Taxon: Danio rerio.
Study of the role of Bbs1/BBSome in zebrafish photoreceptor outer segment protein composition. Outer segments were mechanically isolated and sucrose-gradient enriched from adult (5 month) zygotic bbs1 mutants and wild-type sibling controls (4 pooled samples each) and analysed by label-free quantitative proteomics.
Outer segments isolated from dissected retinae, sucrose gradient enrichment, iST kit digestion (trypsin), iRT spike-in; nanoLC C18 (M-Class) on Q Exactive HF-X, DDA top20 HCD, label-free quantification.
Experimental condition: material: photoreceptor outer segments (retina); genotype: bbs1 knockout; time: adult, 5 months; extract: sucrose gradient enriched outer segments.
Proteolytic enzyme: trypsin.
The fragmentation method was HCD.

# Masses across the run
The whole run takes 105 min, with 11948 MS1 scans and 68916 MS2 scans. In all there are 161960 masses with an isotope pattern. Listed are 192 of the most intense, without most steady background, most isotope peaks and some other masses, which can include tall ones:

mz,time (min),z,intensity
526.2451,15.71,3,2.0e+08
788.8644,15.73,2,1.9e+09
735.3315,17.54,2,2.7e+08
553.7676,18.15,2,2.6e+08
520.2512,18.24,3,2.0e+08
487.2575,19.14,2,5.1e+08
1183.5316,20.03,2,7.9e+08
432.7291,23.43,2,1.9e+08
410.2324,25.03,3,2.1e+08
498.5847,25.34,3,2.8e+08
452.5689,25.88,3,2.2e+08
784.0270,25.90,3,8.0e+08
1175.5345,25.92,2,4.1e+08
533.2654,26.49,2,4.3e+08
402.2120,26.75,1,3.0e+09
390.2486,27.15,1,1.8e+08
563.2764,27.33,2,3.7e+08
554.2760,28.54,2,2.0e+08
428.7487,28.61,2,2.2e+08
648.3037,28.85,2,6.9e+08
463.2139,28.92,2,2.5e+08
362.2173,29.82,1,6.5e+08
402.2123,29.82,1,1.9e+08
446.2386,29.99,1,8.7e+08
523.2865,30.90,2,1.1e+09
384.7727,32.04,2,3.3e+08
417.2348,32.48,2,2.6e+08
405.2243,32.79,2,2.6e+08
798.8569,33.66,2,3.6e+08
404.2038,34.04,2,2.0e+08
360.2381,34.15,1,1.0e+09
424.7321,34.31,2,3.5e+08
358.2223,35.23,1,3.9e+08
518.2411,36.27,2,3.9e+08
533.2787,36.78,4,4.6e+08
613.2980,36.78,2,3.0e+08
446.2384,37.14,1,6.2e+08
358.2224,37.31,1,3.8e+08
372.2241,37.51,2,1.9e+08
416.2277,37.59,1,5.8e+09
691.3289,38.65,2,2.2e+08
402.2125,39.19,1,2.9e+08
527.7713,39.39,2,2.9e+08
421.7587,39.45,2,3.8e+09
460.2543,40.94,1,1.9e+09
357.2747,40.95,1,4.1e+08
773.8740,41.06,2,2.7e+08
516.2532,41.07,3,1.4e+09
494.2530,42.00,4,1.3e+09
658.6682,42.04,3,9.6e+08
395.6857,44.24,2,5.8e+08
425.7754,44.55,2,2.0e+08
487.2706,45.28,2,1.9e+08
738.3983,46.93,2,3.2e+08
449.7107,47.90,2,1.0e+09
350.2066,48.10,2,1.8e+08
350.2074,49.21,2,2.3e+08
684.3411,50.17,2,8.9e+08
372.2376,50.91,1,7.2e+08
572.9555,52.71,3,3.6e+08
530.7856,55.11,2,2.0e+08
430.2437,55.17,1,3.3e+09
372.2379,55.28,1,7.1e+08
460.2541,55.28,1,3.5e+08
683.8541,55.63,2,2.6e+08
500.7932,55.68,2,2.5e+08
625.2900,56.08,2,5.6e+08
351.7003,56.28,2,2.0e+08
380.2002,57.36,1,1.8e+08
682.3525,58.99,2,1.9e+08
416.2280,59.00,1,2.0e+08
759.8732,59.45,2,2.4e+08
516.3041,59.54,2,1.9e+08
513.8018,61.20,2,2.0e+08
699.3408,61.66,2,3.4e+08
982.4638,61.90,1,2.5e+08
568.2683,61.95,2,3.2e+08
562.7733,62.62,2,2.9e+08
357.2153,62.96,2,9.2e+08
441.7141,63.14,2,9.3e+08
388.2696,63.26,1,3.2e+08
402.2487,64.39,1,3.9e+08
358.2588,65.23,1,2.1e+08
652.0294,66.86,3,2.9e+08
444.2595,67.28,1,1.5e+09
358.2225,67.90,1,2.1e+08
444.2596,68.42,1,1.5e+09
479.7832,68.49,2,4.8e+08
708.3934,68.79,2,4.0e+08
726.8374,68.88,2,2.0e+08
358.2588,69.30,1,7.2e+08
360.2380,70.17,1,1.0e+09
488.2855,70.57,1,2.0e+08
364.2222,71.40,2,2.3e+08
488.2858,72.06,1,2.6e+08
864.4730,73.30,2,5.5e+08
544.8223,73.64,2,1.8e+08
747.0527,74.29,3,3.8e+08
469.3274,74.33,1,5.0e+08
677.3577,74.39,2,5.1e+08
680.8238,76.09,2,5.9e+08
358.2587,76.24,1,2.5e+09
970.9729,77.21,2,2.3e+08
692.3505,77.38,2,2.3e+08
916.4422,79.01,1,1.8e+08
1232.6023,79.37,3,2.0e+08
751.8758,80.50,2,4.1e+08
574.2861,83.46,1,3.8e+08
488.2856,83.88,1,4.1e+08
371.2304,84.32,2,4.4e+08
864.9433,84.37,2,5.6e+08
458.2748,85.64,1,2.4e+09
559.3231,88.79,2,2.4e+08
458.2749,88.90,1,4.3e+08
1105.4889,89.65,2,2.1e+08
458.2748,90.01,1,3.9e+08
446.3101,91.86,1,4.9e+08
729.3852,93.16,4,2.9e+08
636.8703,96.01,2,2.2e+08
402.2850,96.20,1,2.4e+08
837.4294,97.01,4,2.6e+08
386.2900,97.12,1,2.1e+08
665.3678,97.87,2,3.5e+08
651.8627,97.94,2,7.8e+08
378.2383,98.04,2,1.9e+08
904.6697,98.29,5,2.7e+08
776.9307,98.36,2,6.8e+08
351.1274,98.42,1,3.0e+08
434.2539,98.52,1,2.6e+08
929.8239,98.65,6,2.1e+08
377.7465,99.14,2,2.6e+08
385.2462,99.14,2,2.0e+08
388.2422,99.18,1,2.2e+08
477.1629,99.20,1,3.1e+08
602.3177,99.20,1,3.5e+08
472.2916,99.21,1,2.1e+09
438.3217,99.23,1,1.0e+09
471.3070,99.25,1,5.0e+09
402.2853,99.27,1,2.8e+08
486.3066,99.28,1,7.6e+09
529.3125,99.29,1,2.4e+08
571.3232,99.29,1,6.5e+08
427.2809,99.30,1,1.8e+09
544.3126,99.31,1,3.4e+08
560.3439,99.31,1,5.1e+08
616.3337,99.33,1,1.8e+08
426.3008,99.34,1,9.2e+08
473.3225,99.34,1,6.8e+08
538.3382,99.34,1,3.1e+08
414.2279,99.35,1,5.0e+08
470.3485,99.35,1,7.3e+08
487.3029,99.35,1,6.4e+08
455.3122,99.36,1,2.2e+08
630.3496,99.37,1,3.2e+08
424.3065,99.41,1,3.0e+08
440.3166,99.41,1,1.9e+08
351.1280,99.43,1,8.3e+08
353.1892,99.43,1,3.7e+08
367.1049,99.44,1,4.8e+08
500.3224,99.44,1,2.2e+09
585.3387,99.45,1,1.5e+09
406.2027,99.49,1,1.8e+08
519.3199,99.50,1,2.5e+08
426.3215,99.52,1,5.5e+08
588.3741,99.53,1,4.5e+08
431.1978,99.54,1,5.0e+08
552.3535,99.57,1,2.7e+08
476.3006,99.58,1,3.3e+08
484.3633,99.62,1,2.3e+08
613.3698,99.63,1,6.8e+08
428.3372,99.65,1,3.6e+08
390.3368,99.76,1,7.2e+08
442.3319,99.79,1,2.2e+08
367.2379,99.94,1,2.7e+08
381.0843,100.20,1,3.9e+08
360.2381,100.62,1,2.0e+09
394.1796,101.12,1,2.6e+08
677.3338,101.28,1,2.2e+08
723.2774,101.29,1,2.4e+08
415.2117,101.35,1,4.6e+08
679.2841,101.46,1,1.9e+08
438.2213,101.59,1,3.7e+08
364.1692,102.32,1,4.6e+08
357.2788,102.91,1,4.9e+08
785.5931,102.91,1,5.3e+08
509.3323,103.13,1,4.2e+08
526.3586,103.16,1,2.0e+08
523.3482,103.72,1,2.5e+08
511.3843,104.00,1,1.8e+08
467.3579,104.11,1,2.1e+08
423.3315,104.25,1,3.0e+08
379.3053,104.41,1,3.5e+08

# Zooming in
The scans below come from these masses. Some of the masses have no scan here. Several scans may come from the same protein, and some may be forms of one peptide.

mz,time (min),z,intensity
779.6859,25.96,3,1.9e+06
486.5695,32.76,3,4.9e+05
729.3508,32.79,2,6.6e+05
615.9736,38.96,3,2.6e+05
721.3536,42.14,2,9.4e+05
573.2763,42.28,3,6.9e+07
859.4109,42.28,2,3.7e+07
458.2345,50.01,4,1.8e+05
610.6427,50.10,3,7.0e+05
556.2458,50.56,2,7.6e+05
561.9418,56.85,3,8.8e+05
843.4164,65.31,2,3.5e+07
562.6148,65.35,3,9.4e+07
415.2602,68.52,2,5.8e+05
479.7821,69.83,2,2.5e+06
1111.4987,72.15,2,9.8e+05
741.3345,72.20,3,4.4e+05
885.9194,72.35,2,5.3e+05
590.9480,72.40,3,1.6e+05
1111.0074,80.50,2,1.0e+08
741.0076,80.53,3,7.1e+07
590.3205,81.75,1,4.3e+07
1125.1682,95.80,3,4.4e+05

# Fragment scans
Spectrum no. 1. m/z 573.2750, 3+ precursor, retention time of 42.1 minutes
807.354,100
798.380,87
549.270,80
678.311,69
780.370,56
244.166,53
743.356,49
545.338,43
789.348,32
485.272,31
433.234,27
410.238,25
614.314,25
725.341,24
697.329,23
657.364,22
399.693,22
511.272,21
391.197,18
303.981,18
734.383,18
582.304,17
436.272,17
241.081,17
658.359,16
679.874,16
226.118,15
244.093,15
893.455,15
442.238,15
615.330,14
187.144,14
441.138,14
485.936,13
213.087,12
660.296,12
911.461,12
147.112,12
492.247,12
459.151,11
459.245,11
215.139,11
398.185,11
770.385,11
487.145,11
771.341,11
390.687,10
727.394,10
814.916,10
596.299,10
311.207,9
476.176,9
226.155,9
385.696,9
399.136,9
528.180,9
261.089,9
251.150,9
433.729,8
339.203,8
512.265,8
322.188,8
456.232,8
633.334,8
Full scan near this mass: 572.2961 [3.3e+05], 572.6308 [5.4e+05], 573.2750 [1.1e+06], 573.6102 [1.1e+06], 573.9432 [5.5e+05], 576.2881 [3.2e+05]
Fragment matches:
ion	m/z
y1+ +K	147.112
y2+ +P	244.166
y3+ +M[Oxidation]	391.197
y4+ +T	492.247
y5+ +G	549.270
y6+ +E	678.311
y7+ +E	807.354
b3+ +LM[Oxidation]H	398.185
b4+ +L	511.272
b5+ +A	582.304
b6+ +D	697.329
b7+ +T	798.380
b7++	399.693
b8+ +I	911.461
b8++	456.232
y2-H2O+	226.155
y5-CH4SO+	485.272
y6-CH4SO+	614.314
y6-H2O+	660.296
y7-CH4SO+	743.356
y7-H2O+	789.348
b6-CH4SO+	633.334
b7-CH4SO+	734.383
b7-H2O+	780.370
b7-H2O++	390.687
b8-H2O+	893.455
a7+	770.385
internal TI-CO	187.144
internal TI	215.139
internal HL	251.150
internal HLA	322.188
Peptide candidates:
- LM[Oxidation]HLADTIEEGTM[Oxidation]PK [99%]
Protein: Guanine nucleotide-binding protein (G protein), alpha transducing activity polypeptide 1 (gnat1, Q90WX6)

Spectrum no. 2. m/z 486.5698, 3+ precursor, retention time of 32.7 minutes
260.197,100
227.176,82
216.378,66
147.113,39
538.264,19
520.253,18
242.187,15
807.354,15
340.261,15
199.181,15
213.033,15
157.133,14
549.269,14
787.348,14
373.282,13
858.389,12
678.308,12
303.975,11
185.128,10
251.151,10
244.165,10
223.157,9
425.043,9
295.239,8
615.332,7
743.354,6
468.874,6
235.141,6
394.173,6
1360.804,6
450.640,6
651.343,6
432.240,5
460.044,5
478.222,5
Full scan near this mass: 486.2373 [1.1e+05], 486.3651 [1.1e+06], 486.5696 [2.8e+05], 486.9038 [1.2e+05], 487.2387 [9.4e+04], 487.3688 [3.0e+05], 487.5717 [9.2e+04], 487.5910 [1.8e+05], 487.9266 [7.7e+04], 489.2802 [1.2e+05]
Relative to scan 1, the neutral mass is about 260.12 Da lighter. Recurring here: that scan's y1+, y2+, y5+, y6+ and y7+. Moved by the same mass: that scan's b4+ to 251.151 (b2+ here), b7+ to 538.264 (b5+ here), b8+ to 651.343 (b6+ here).
Fragment matches:
ion	m/z
y1+ +K	147.113
y2+ +P	244.165
y5+ +GTM[Oxidation]	549.269
y6+ +E	678.308
y7+ +E	807.354
b2+ +HL	251.151
b5+ +ADT	538.264
b6+ +I	651.343
y7-CH4SO+	743.354
b5-H2O+	520.253
a2+	223.157
Peptide candidates:
- HLADTIEEGTM[Oxidation]PK [99%]
Protein: Guanine nucleotide-binding protein (G protein), alpha transducing activity polypeptide 1 (gnat1, Q90WX6)

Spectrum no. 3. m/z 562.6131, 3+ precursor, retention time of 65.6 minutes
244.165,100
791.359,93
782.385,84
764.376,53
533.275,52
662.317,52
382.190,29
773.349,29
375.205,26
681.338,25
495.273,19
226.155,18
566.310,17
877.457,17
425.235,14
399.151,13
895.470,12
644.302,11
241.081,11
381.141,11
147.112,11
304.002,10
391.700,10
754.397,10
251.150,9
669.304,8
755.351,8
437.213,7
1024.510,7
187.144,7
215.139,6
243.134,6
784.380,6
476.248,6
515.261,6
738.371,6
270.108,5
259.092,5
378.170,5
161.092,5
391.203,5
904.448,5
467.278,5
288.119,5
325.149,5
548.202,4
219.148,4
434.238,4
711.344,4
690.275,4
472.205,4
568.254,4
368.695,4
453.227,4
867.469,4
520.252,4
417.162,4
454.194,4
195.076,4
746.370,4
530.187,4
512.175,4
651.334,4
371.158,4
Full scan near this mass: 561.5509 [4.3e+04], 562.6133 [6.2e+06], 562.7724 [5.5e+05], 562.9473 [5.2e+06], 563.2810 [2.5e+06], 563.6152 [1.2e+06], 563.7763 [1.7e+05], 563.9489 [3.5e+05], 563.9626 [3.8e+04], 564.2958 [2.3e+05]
Fragment matches:
ion	m/z
y1+ +K	147.112
y2+ +P	244.165
y3+ +M	375.205
y4+ +T	476.248
y5+ +G	533.275
y6+ +E	662.317
y7+ +E	791.359
y8+ +I	904.448
b3+ +LMH	382.190
b4+ +L	495.273
b5+ +A	566.310
b6+ +D	681.338
b7+ +T	782.385
b7++	391.700
b8+ +I	895.470
b9+ +E	1024.510
y2-H2O+	226.155
y5-H2O+	515.261
y6-H2O+	644.302
y7-H2O+	773.349
b7-H2O+	764.376
b8-H2O+	877.457
a4+	467.278
a8+	867.469
internal TI-CO	187.144
internal TI	215.139
internal EE-H2O	241.081
internal IE	243.134
internal HL	251.150
internal EE	259.092
internal ADT-H2O	270.108
internal ADT	288.119
internal EEGT	417.162
internal HLAD	437.213
internal MHLA	453.227
Peptide candidates:
- LMHLADTIEEGTMPK [99%]
Protein: Guanine nucleotide-binding protein (G protein), alpha transducing activity polypeptide 1 (gnat1, Q90WX6)

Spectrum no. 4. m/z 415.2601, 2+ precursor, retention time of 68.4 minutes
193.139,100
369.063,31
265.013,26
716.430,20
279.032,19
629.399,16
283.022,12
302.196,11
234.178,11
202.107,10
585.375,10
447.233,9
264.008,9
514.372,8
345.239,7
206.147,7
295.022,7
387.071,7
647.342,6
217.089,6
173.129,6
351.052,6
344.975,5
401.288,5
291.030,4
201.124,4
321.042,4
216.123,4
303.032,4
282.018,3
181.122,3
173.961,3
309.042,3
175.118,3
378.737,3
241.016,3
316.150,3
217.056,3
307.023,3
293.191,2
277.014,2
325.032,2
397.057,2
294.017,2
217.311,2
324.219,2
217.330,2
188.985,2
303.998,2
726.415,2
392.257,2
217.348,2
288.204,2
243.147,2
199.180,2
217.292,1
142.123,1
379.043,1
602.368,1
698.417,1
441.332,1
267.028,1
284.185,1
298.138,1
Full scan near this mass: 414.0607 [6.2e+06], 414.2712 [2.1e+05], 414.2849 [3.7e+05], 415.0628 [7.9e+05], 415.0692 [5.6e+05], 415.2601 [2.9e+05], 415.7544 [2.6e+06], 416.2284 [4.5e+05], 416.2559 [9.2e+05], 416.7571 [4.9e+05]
Fragment matches:
ion	m/z
y1+ +R	175.118
y2+ +L	288.204
y3+ +I	401.288
y4+ +I	514.372
y5+ +D	629.399
y6+ +S	716.430
b2+ +LS	201.124
b3+ +D	316.150
y6-H2O+	698.417
b3-H2O+	298.138
a2+	173.129
Peptide candidates:
- LSDIILR [98%]
Protein: Guanine nucleotide-binding protein (G protein), alpha transducing activity polypeptide 1 (gnat1, Q90WX6)

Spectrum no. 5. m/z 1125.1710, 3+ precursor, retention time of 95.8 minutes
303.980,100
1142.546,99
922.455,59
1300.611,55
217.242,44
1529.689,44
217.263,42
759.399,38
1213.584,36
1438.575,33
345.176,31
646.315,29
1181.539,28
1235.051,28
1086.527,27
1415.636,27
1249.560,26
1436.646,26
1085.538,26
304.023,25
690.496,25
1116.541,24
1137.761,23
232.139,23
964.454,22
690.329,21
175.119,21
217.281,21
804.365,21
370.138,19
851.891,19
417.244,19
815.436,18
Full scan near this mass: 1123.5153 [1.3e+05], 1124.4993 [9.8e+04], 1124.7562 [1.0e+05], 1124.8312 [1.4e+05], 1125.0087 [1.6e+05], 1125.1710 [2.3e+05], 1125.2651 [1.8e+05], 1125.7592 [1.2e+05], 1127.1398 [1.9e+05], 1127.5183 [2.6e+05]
Fragment matches:
ion	m/z
y1+ +R	175.119
y3+ +LE	417.244
y5+ +ND	646.315
y6+ +L	759.399
y7+ +Y	922.455
y8+ +Y	1085.538
y9+ +G	1142.546
y10+ +A	1213.584
y11+ +S	1300.611
y12+ +D	1415.636
y13+ +N	1529.689
Peptide candidates:
- DSGIQAC[Carbamidomethyl]FDRASEYQLNDSAGYYLNDLER selected as M+3 [85%]
- something unlisted [15%]
Protein: Guanine nucleotide-binding protein (G protein), alpha transducing activity polypeptide 1 (gnat1, Q90WX6)

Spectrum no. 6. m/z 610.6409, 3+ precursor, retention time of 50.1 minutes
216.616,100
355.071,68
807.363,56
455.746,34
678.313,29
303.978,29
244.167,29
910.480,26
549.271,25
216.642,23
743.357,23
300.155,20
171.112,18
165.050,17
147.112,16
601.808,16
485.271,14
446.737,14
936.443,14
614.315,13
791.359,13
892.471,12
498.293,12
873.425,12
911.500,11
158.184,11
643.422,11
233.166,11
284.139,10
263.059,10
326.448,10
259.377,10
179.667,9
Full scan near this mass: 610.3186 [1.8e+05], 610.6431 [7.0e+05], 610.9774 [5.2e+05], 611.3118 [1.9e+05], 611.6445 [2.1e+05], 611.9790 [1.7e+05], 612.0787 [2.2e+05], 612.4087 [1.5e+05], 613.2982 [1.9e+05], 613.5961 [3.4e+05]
Compared with scan 1, the neutral mass is about 112.10 Da heavier. The peaks in common include that scan's y1+, y2+, y5+, y6+ and y7+. Shifted by that mass, divided by the ion's charge: scan 1's b7+ to 910.480 (b8+ here), b7++ to 455.746 (b8++ here).
Fragment matches:
ion	m/z
y1+ +K	147.112
y2+ +P	244.167
y5+ +GTM[Oxidation]	549.271
y6+ +E	678.313
y7+ +E	807.363
b8+	910.480
b8++	455.746
y5-CH4SO+	485.271
y6-CH4SO+	614.315
y7-CH4SO+	743.357
b8-H2O+	892.471
b8-H2O++	446.737
internal LAD	300.155
Peptide candidates:
- KLMHLADTIEEGTM[Oxidation]PK [90%]
Protein: Guanine nucleotide-binding protein (G protein), alpha transducing activity polypeptide 1 (gnat1, Q90WX6)

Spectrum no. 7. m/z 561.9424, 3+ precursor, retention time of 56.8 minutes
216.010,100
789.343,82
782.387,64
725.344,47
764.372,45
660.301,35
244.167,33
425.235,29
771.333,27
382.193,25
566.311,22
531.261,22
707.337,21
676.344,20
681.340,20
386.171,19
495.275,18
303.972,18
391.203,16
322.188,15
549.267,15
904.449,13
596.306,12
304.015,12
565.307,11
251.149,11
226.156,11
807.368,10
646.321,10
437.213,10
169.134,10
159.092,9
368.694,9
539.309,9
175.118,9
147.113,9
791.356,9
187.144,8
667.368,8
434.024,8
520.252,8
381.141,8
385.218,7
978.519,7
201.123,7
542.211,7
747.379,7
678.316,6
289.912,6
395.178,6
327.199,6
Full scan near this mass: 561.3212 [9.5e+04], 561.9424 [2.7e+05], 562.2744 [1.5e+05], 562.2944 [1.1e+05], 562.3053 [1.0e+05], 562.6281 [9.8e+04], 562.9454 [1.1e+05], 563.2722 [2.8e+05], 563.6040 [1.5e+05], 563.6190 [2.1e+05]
Fragment matches: none made
Peptide candidates: no reliable match

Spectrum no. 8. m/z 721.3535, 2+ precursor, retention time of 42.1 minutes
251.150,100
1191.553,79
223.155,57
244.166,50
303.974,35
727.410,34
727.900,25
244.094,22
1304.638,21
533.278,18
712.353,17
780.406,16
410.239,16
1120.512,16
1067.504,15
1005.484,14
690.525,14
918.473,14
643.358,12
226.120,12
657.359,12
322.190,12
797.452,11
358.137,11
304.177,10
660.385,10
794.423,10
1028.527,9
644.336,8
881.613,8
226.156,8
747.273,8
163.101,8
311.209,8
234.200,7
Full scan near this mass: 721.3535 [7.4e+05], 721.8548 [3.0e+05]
Against scan 2, this peptide measures about 16.00 Da lighter. Shared peaks include scan 2's b2+ and y2+. Shifted by that mass: scan 2's y5+ to 533.278.
Fragment matches:
ion	m/z
y2+ +PK	244.166
y5+ +GTM	533.278
y9+	1005.484
y10+ +D	1120.512
y11+ +A	1191.553
y12+ +L	1304.638
b2+ +HL	251.150
b3+ +A	322.190
b10+	1067.504
y2-H2O+	226.156
b3-H2O+	304.177
a2+	223.155
p-H2O++	712.353
Peptide candidates:
- HLADTIEEGTMPK [99%]
Protein: Guanine nucleotide-binding protein (G protein), alpha transducing activity polypeptide 1 (gnat1, Q90WX6)

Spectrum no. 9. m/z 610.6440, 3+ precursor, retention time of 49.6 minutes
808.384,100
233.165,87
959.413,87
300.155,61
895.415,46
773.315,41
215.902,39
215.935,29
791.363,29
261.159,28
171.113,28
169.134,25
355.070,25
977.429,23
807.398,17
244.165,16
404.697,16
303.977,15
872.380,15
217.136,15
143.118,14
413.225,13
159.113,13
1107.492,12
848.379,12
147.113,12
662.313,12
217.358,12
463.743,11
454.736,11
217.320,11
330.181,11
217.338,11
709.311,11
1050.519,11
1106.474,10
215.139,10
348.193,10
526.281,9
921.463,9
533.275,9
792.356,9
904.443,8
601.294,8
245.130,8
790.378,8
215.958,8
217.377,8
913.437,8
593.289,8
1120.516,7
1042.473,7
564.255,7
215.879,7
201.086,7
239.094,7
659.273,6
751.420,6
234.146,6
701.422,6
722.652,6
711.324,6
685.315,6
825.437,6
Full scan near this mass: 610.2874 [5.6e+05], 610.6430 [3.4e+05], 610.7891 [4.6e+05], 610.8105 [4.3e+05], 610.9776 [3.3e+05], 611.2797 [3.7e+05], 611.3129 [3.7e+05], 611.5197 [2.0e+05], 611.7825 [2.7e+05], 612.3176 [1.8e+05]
Compared with scan 3, the neutral mass is about 144.09 Da heavier. Shared peaks include that scan's y1+, y2+, y5+, y6+, y7+ and y8+. Moved by the same mass, divided by the ion's charge: scan 3's b3+ to 526.281 (b4+ here), b6+ to 825.437 (b7+ here), b7++ to 463.743 (b8++ here).
Fragment matches:
ion	m/z
y1+ +K	147.113
y2+ +P	244.165
y5+ +GTM	533.275
y6+ +E	662.313
y7+ +E	791.363
y8+ +I	904.443
y10+ +DT	1120.516
b4+	526.281
b7+ +LAD	825.437
b7++	413.225
b8++ +T	463.743
b7-NH3++	404.697
b8-H2O++	454.736
Peptide candidates:
- KLM[Oxidation]HLADTIEEGTMPK [90%]
Protein: Guanine nucleotide-binding protein (G protein), alpha transducing activity polypeptide 1 (gnat1, Q90WX6)

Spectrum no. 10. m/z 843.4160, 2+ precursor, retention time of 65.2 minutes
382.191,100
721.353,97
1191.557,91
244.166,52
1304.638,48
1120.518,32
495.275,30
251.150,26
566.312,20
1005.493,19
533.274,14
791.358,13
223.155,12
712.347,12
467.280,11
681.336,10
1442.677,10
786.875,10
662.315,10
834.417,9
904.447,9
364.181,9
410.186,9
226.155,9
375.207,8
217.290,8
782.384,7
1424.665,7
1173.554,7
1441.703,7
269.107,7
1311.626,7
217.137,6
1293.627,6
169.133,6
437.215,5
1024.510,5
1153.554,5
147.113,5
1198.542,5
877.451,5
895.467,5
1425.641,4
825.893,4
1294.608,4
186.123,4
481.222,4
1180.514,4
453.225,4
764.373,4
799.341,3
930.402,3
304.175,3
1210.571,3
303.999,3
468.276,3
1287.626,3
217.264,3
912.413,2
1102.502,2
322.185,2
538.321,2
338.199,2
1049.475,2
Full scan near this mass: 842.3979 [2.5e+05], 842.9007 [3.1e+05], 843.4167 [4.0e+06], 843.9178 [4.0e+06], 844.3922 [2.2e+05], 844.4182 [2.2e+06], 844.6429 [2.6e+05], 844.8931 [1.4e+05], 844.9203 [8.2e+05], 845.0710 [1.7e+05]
The same neutral mass as scan 3, in a different charge state and at about the same time. The peaks in common include scan 3's b9+, y1+, y2+, y3+, y5+, y6+, y7+ and y8+.
Fragment matches:
ion	m/z
y1+ +K	147.113
y2+ +P	244.166
y3+ +M	375.207
y5+ +GT	533.274
y6+ +E	662.315
y7+ +E	791.358
y8+ +I	904.447
y9+ +T	1005.493
y10+ +D	1120.518
y11+ +A	1191.557
y12+ +L	1304.638
y13+ +H	1441.703
y13++	721.353
y14++ +M	786.875
b3+ +LMH	382.191
b4+ +L	495.275
b5+ +A	566.312
b6+ +D	681.336
b7+ +T	782.384
b8+ +I	895.467
b9+ +E	1024.510
b10+ +E	1153.554
b11+ +G	1210.571
b12+ +T	1311.626
b13+ +M	1442.677
y2-H2O+	226.155
y10-H2O+	1102.502
y11-H2O+	1173.554
y12-NH3+	1287.626
y13-H2O++	712.347
b3-H2O+	364.181
b7-H2O+	764.373
b8-H2O+	877.451
b12-H2O+	1293.627
b13-H2O+	1424.665
a2+	217.137
a4+	467.280
p-H2O++	834.417
internal HL-CO	223.155
internal HL	251.150
internal MH	269.107
internal HLA	322.185
internal HLAD	437.215
internal MHLA	453.225
Peptide candidates:
- LMHLADTIEEGTMPK [99%]
Protein: Guanine nucleotide-binding protein (G protein), alpha transducing activity polypeptide 1 (gnat1, Q90WX6)

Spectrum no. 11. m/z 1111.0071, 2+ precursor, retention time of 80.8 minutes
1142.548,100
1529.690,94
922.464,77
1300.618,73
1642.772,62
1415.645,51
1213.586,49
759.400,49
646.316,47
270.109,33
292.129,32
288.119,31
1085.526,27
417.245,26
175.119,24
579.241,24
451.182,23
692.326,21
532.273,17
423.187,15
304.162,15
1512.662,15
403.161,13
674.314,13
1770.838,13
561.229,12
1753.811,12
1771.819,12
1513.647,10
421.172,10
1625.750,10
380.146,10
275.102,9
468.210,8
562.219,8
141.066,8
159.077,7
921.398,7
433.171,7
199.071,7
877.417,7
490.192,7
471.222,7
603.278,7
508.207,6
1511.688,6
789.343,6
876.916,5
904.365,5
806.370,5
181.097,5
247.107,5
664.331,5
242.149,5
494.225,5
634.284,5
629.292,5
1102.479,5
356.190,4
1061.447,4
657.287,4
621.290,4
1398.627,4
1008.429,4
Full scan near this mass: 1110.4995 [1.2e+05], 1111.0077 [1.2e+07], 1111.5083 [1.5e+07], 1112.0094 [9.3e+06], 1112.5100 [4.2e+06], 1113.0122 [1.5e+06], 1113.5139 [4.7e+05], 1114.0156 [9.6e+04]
Fragment matches:
ion	m/z
y1+ +R	175.119
y2+ +E	304.162
y3+ +L	417.245
y4+ +D	532.273
y5+ +N	646.316
y6+ +L	759.400
y7+ +Y	922.464
y8+ +Y	1085.526
y9+ +G	1142.548
y10+ +A	1213.586
y11+ +S	1300.618
y12+ +D	1415.645
y13+ +N	1529.690
y14+ +L	1642.772
y15+ +Q	1770.838
b2+ +AS	159.077
b3+ +E	288.119
b4+ +Y	451.182
b5+ +Q	579.241
b6+ +L	692.326
b7+ +N	806.370
b8+ +D	921.398
b9+ +S	1008.429
y5-NH3+	629.292
y12-NH3+	1398.627
y13-H2O+	1511.688
y13-NH3+	1512.662
y14-NH3+	1625.750
y15-NH3+	1753.811
y15-H2O++	876.916
b2-H2O+	141.066
b3-H2O+	270.109
b4-H2O+	433.171
b5-H2O+	561.229
b5-NH3+	562.219
b6-H2O+	674.314
b7-NH3+	789.343
b8-NH3+	904.365
b10-H2O+	1061.447
a4+	423.187
a6+	664.331
internal QL	242.149
internal YQ	292.129
internal SEY	380.146
internal EYQ-H2O	403.161
internal EYQ	421.172
internal QLND	471.222
internal SEYQ	508.207
y15-H2O++ 13C	877.417
Peptide candidates:
- ASEYQLNDSAGYYLNDLER [99%]
Protein: Guanine nucleotide-binding protein (G protein), alpha transducing activity polypeptide 1 (gnat1, Q90WX6)

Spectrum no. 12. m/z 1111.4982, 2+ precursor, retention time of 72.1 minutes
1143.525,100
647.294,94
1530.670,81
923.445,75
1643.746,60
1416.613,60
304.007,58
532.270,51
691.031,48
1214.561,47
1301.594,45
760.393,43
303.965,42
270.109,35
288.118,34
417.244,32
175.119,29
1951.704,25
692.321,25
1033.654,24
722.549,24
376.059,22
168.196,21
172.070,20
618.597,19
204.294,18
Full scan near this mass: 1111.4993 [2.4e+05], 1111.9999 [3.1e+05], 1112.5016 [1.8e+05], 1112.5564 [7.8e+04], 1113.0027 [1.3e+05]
Against scan 11, the neutral mass is about 0.98 Da heavier. Recurring here: that scan's b3+, b6+, y1+, y3+ and y4+. Shifted by that mass: that scan's y5+ to 647.294, y7+ to 923.445, y9+ to 1143.525, y10+ to 1214.561, y11+ to 1301.594.
Fragment matches:
ion	m/z
y1+ +R	175.119
y3+ +LE	417.244
y4+ +D	532.270
y5+ +N[Deamidated]	647.294
y7+ +YL	923.445
y9+ +GY	1143.525
y10+ +A	1214.561
y11+ +S	1301.594
y12+ +D	1416.613
y13+ +N	1530.670
y14+ +L	1643.746
b3+ +ASE	288.118
b6+ +YQL	692.321
b3-H2O+	270.109
Peptide candidates:
- ASEYQLNDSAGYYLN[Deamidated]DLER [99%]
Protein: Guanine nucleotide-binding protein (G protein), alpha transducing activity polypeptide 1 (gnat1, Q90WX6)

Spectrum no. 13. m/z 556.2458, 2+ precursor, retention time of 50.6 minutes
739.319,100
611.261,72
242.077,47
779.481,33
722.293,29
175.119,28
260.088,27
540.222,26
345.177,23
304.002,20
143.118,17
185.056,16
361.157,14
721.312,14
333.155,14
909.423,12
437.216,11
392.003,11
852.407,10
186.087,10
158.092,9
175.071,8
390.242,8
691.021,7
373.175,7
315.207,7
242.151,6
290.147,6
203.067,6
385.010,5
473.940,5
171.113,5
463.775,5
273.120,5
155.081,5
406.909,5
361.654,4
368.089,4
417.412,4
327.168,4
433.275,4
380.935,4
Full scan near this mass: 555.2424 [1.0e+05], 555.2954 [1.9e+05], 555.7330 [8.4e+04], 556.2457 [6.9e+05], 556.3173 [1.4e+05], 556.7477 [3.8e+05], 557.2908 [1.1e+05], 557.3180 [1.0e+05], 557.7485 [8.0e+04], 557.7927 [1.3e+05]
Fragment matches:
ion	m/z
y1+ +R	175.119
y2+ +D	290.147
y3+ +F	437.216
y4+ +C	540.222
y5+ +A	611.261
y6+ +Q	739.319
y7+ +I	852.407
y8+ +G	909.423
b2+ +DS	203.067
b3+ +G	260.088
b4+ +I	373.175
y1-NH3+	158.092
y2-NH3+	273.120
y6-H2O+	721.312
y6-NH3+	722.293
y6-H2O++	361.157
y6-NH3++	361.654
b2-H2O+	185.056
b3-H2O+	242.077
a2+	175.071
a4+	345.177
internal GI-CO	143.118
internal GI	171.113
internal IQ	242.151
Peptide candidates:
- DSGIQACFDR [99%]
Protein: Guanine nucleotide-binding protein (G protein), alpha transducing activity polypeptide 1 (gnat1, Q90WX6)

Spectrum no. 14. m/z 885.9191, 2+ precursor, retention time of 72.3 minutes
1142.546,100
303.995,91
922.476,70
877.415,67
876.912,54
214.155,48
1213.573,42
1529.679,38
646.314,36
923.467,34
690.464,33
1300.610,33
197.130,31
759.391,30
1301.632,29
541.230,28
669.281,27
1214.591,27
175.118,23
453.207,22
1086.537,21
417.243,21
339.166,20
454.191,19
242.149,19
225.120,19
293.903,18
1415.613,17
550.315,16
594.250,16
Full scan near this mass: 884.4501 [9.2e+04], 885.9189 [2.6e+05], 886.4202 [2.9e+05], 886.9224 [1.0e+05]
Compared with scan 11, the neutral mass is about 450.18 Da lighter. The peaks in common include that scan's y1+, y3+, y5+, y6+, y9+, y10+, y11+ and y13+. Moved by the same mass: scan 11's b6+ to 242.149 (b2+ here).
Fragment matches:
ion	m/z
y1+ +R	175.118
y3+ +LE	417.243
y5+ +ND	646.314
y6+ +L	759.391
y9+ +GYY	1142.546
y10+ +A	1213.573
y11+ +S	1300.610
y13+ +ND	1529.679
b2+ +QL	242.149
b2-NH3+	225.120
b3-NH3+	339.166
b4-H2O+	453.207
b4-NH3+	454.191
b5-NH3+	541.230
b7-NH3+	669.281
a2+	214.155
p-H2O++	876.912
p-NH3++	877.415
Peptide candidates:
- QLNDSAGYYLNDLER [99%]
Protein: Guanine nucleotide-binding protein (G protein), alpha transducing activity polypeptide 1 (gnat1, Q90WX6)

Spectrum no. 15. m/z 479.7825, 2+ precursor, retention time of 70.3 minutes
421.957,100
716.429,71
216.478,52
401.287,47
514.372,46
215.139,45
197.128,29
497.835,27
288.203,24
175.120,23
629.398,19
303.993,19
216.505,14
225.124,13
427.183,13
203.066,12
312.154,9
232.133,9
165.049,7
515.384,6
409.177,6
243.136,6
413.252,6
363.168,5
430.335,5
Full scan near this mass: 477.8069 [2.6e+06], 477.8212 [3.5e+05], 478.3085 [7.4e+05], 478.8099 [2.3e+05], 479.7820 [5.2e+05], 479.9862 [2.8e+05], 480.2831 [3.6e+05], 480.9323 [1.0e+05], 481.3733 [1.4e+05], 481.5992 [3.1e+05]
Against scan 4, the neutral mass is about 129.04 Da heavier. The peaks in common include scan 4's y1+, y2+, y3+, y4+, y5+ and y6+.
Fragment matches:
ion	m/z
y1+ +R	175.120
y2+ +L	288.203
y3+ +I	401.287
y4+ +I	514.372
y5+ +D	629.398
y6+ +S	716.429
b2+ +EL	243.136
b2-H2O+	225.124
b3-H2O+	312.154
b4-H2O+	427.183
a2+	215.139
internal SD	203.066
Peptide candidates:
- ELSDIILR [99%]
Protein: Guanine nucleotide-binding protein (G protein), alpha transducing activity polypeptide 1 (gnat1, Q90WX6)

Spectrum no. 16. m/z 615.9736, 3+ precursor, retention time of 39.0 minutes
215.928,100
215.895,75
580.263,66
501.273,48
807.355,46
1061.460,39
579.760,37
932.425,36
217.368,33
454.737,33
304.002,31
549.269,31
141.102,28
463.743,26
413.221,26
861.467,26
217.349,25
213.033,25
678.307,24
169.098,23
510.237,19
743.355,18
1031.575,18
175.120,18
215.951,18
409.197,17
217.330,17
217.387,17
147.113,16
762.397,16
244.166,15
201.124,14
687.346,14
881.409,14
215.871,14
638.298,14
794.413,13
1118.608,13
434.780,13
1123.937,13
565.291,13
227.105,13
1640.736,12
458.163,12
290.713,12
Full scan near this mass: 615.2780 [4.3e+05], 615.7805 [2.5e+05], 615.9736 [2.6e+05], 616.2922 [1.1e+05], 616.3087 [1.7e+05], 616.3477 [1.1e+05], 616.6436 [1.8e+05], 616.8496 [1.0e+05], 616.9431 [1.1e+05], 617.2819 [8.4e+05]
Against scan 9, the neutral mass is about 15.99 Da heavier. Shared peaks include scan 9's b7++, b8++, y1+ and y2+. Shifted by that mass: that scan's y5+ to 549.269, y6+ to 678.307, y7+ to 807.355.
Fragment matches:
ion	m/z
y1+ +K	147.113
y2+ +P	244.166
y5+ +GTM[Oxidation]	549.269
y6+ +E	678.307
y7+ +E	807.355
b7++	413.221
b8++ +T	463.743
y7-CH4SO+	743.355
b8-H2O++	454.737
Peptide candidates:
- KLM[Oxidation]HLADTIEEGTM[Oxidation]PK [90%]
Protein: Guanine nucleotide-binding protein (G protein), alpha transducing activity polypeptide 1 (gnat1, Q90WX6)

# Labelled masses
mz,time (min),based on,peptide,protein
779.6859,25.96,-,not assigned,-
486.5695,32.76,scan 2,HLADTIEEGTM[Oxidation]PK,gnat1
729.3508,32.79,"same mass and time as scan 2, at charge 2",HLADTIEEGTM[Oxidation]PK,gnat1
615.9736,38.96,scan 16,KLM[Oxidation]HLADTIEEGTM[Oxidation]PK,gnat1
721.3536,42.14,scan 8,HLADTIEEGTMPK,gnat1
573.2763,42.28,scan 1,LM[Oxidation]HLADTIEEGTM[Oxidation]PK,gnat1
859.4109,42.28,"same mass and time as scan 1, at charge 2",LM[Oxidation]HLADTIEEGTM[Oxidation]PK,gnat1
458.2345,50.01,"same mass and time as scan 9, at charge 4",KLM[Oxidation]HLADTIEEGTMPK,gnat1
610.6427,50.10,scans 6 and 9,KLM[Oxidation]HLADTIEEGTMPK,gnat1
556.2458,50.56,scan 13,DSGIQACFDR,gnat1
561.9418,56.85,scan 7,not assigned,-
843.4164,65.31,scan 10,LMHLADTIEEGTMPK,gnat1
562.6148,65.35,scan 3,LMHLADTIEEGTMPK,gnat1
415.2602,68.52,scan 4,LSDIILR,gnat1
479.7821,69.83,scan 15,ELSDIILR,gnat1
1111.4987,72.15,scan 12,ASEYQLNDSAGYYLN[Deamidated]DLER,gnat1
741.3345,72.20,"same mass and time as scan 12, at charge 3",ASEYQLNDSAGYYLN[Deamidated]DLER,gnat1
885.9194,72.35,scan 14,QLNDSAGYYLNDLER,gnat1
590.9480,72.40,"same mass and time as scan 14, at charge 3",QLNDSAGYYLNDLER,gnat1
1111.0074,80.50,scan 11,ASEYQLNDSAGYYLNDLER,gnat1
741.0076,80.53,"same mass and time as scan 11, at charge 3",ASEYQLNDSAGYYLNDLER,gnat1
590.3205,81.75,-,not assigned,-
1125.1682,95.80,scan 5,DSGIQAC[Carbamidomethyl]FDRASEYQLNDSAGYYLNDLER selected as M+3,gnat1

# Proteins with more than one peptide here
- Scans 1, 2, 3, 4, 5, 6, 8, 9, 10, 11, 12, 13, 14, 15 and 16: 9 peptides of Guanine nucleotide-binding protein (G protein), alpha transducing activity polypeptide 1 (gnat1, Q90WX6). These scans cover residues 102-125 and 129-157 of its 350 residues.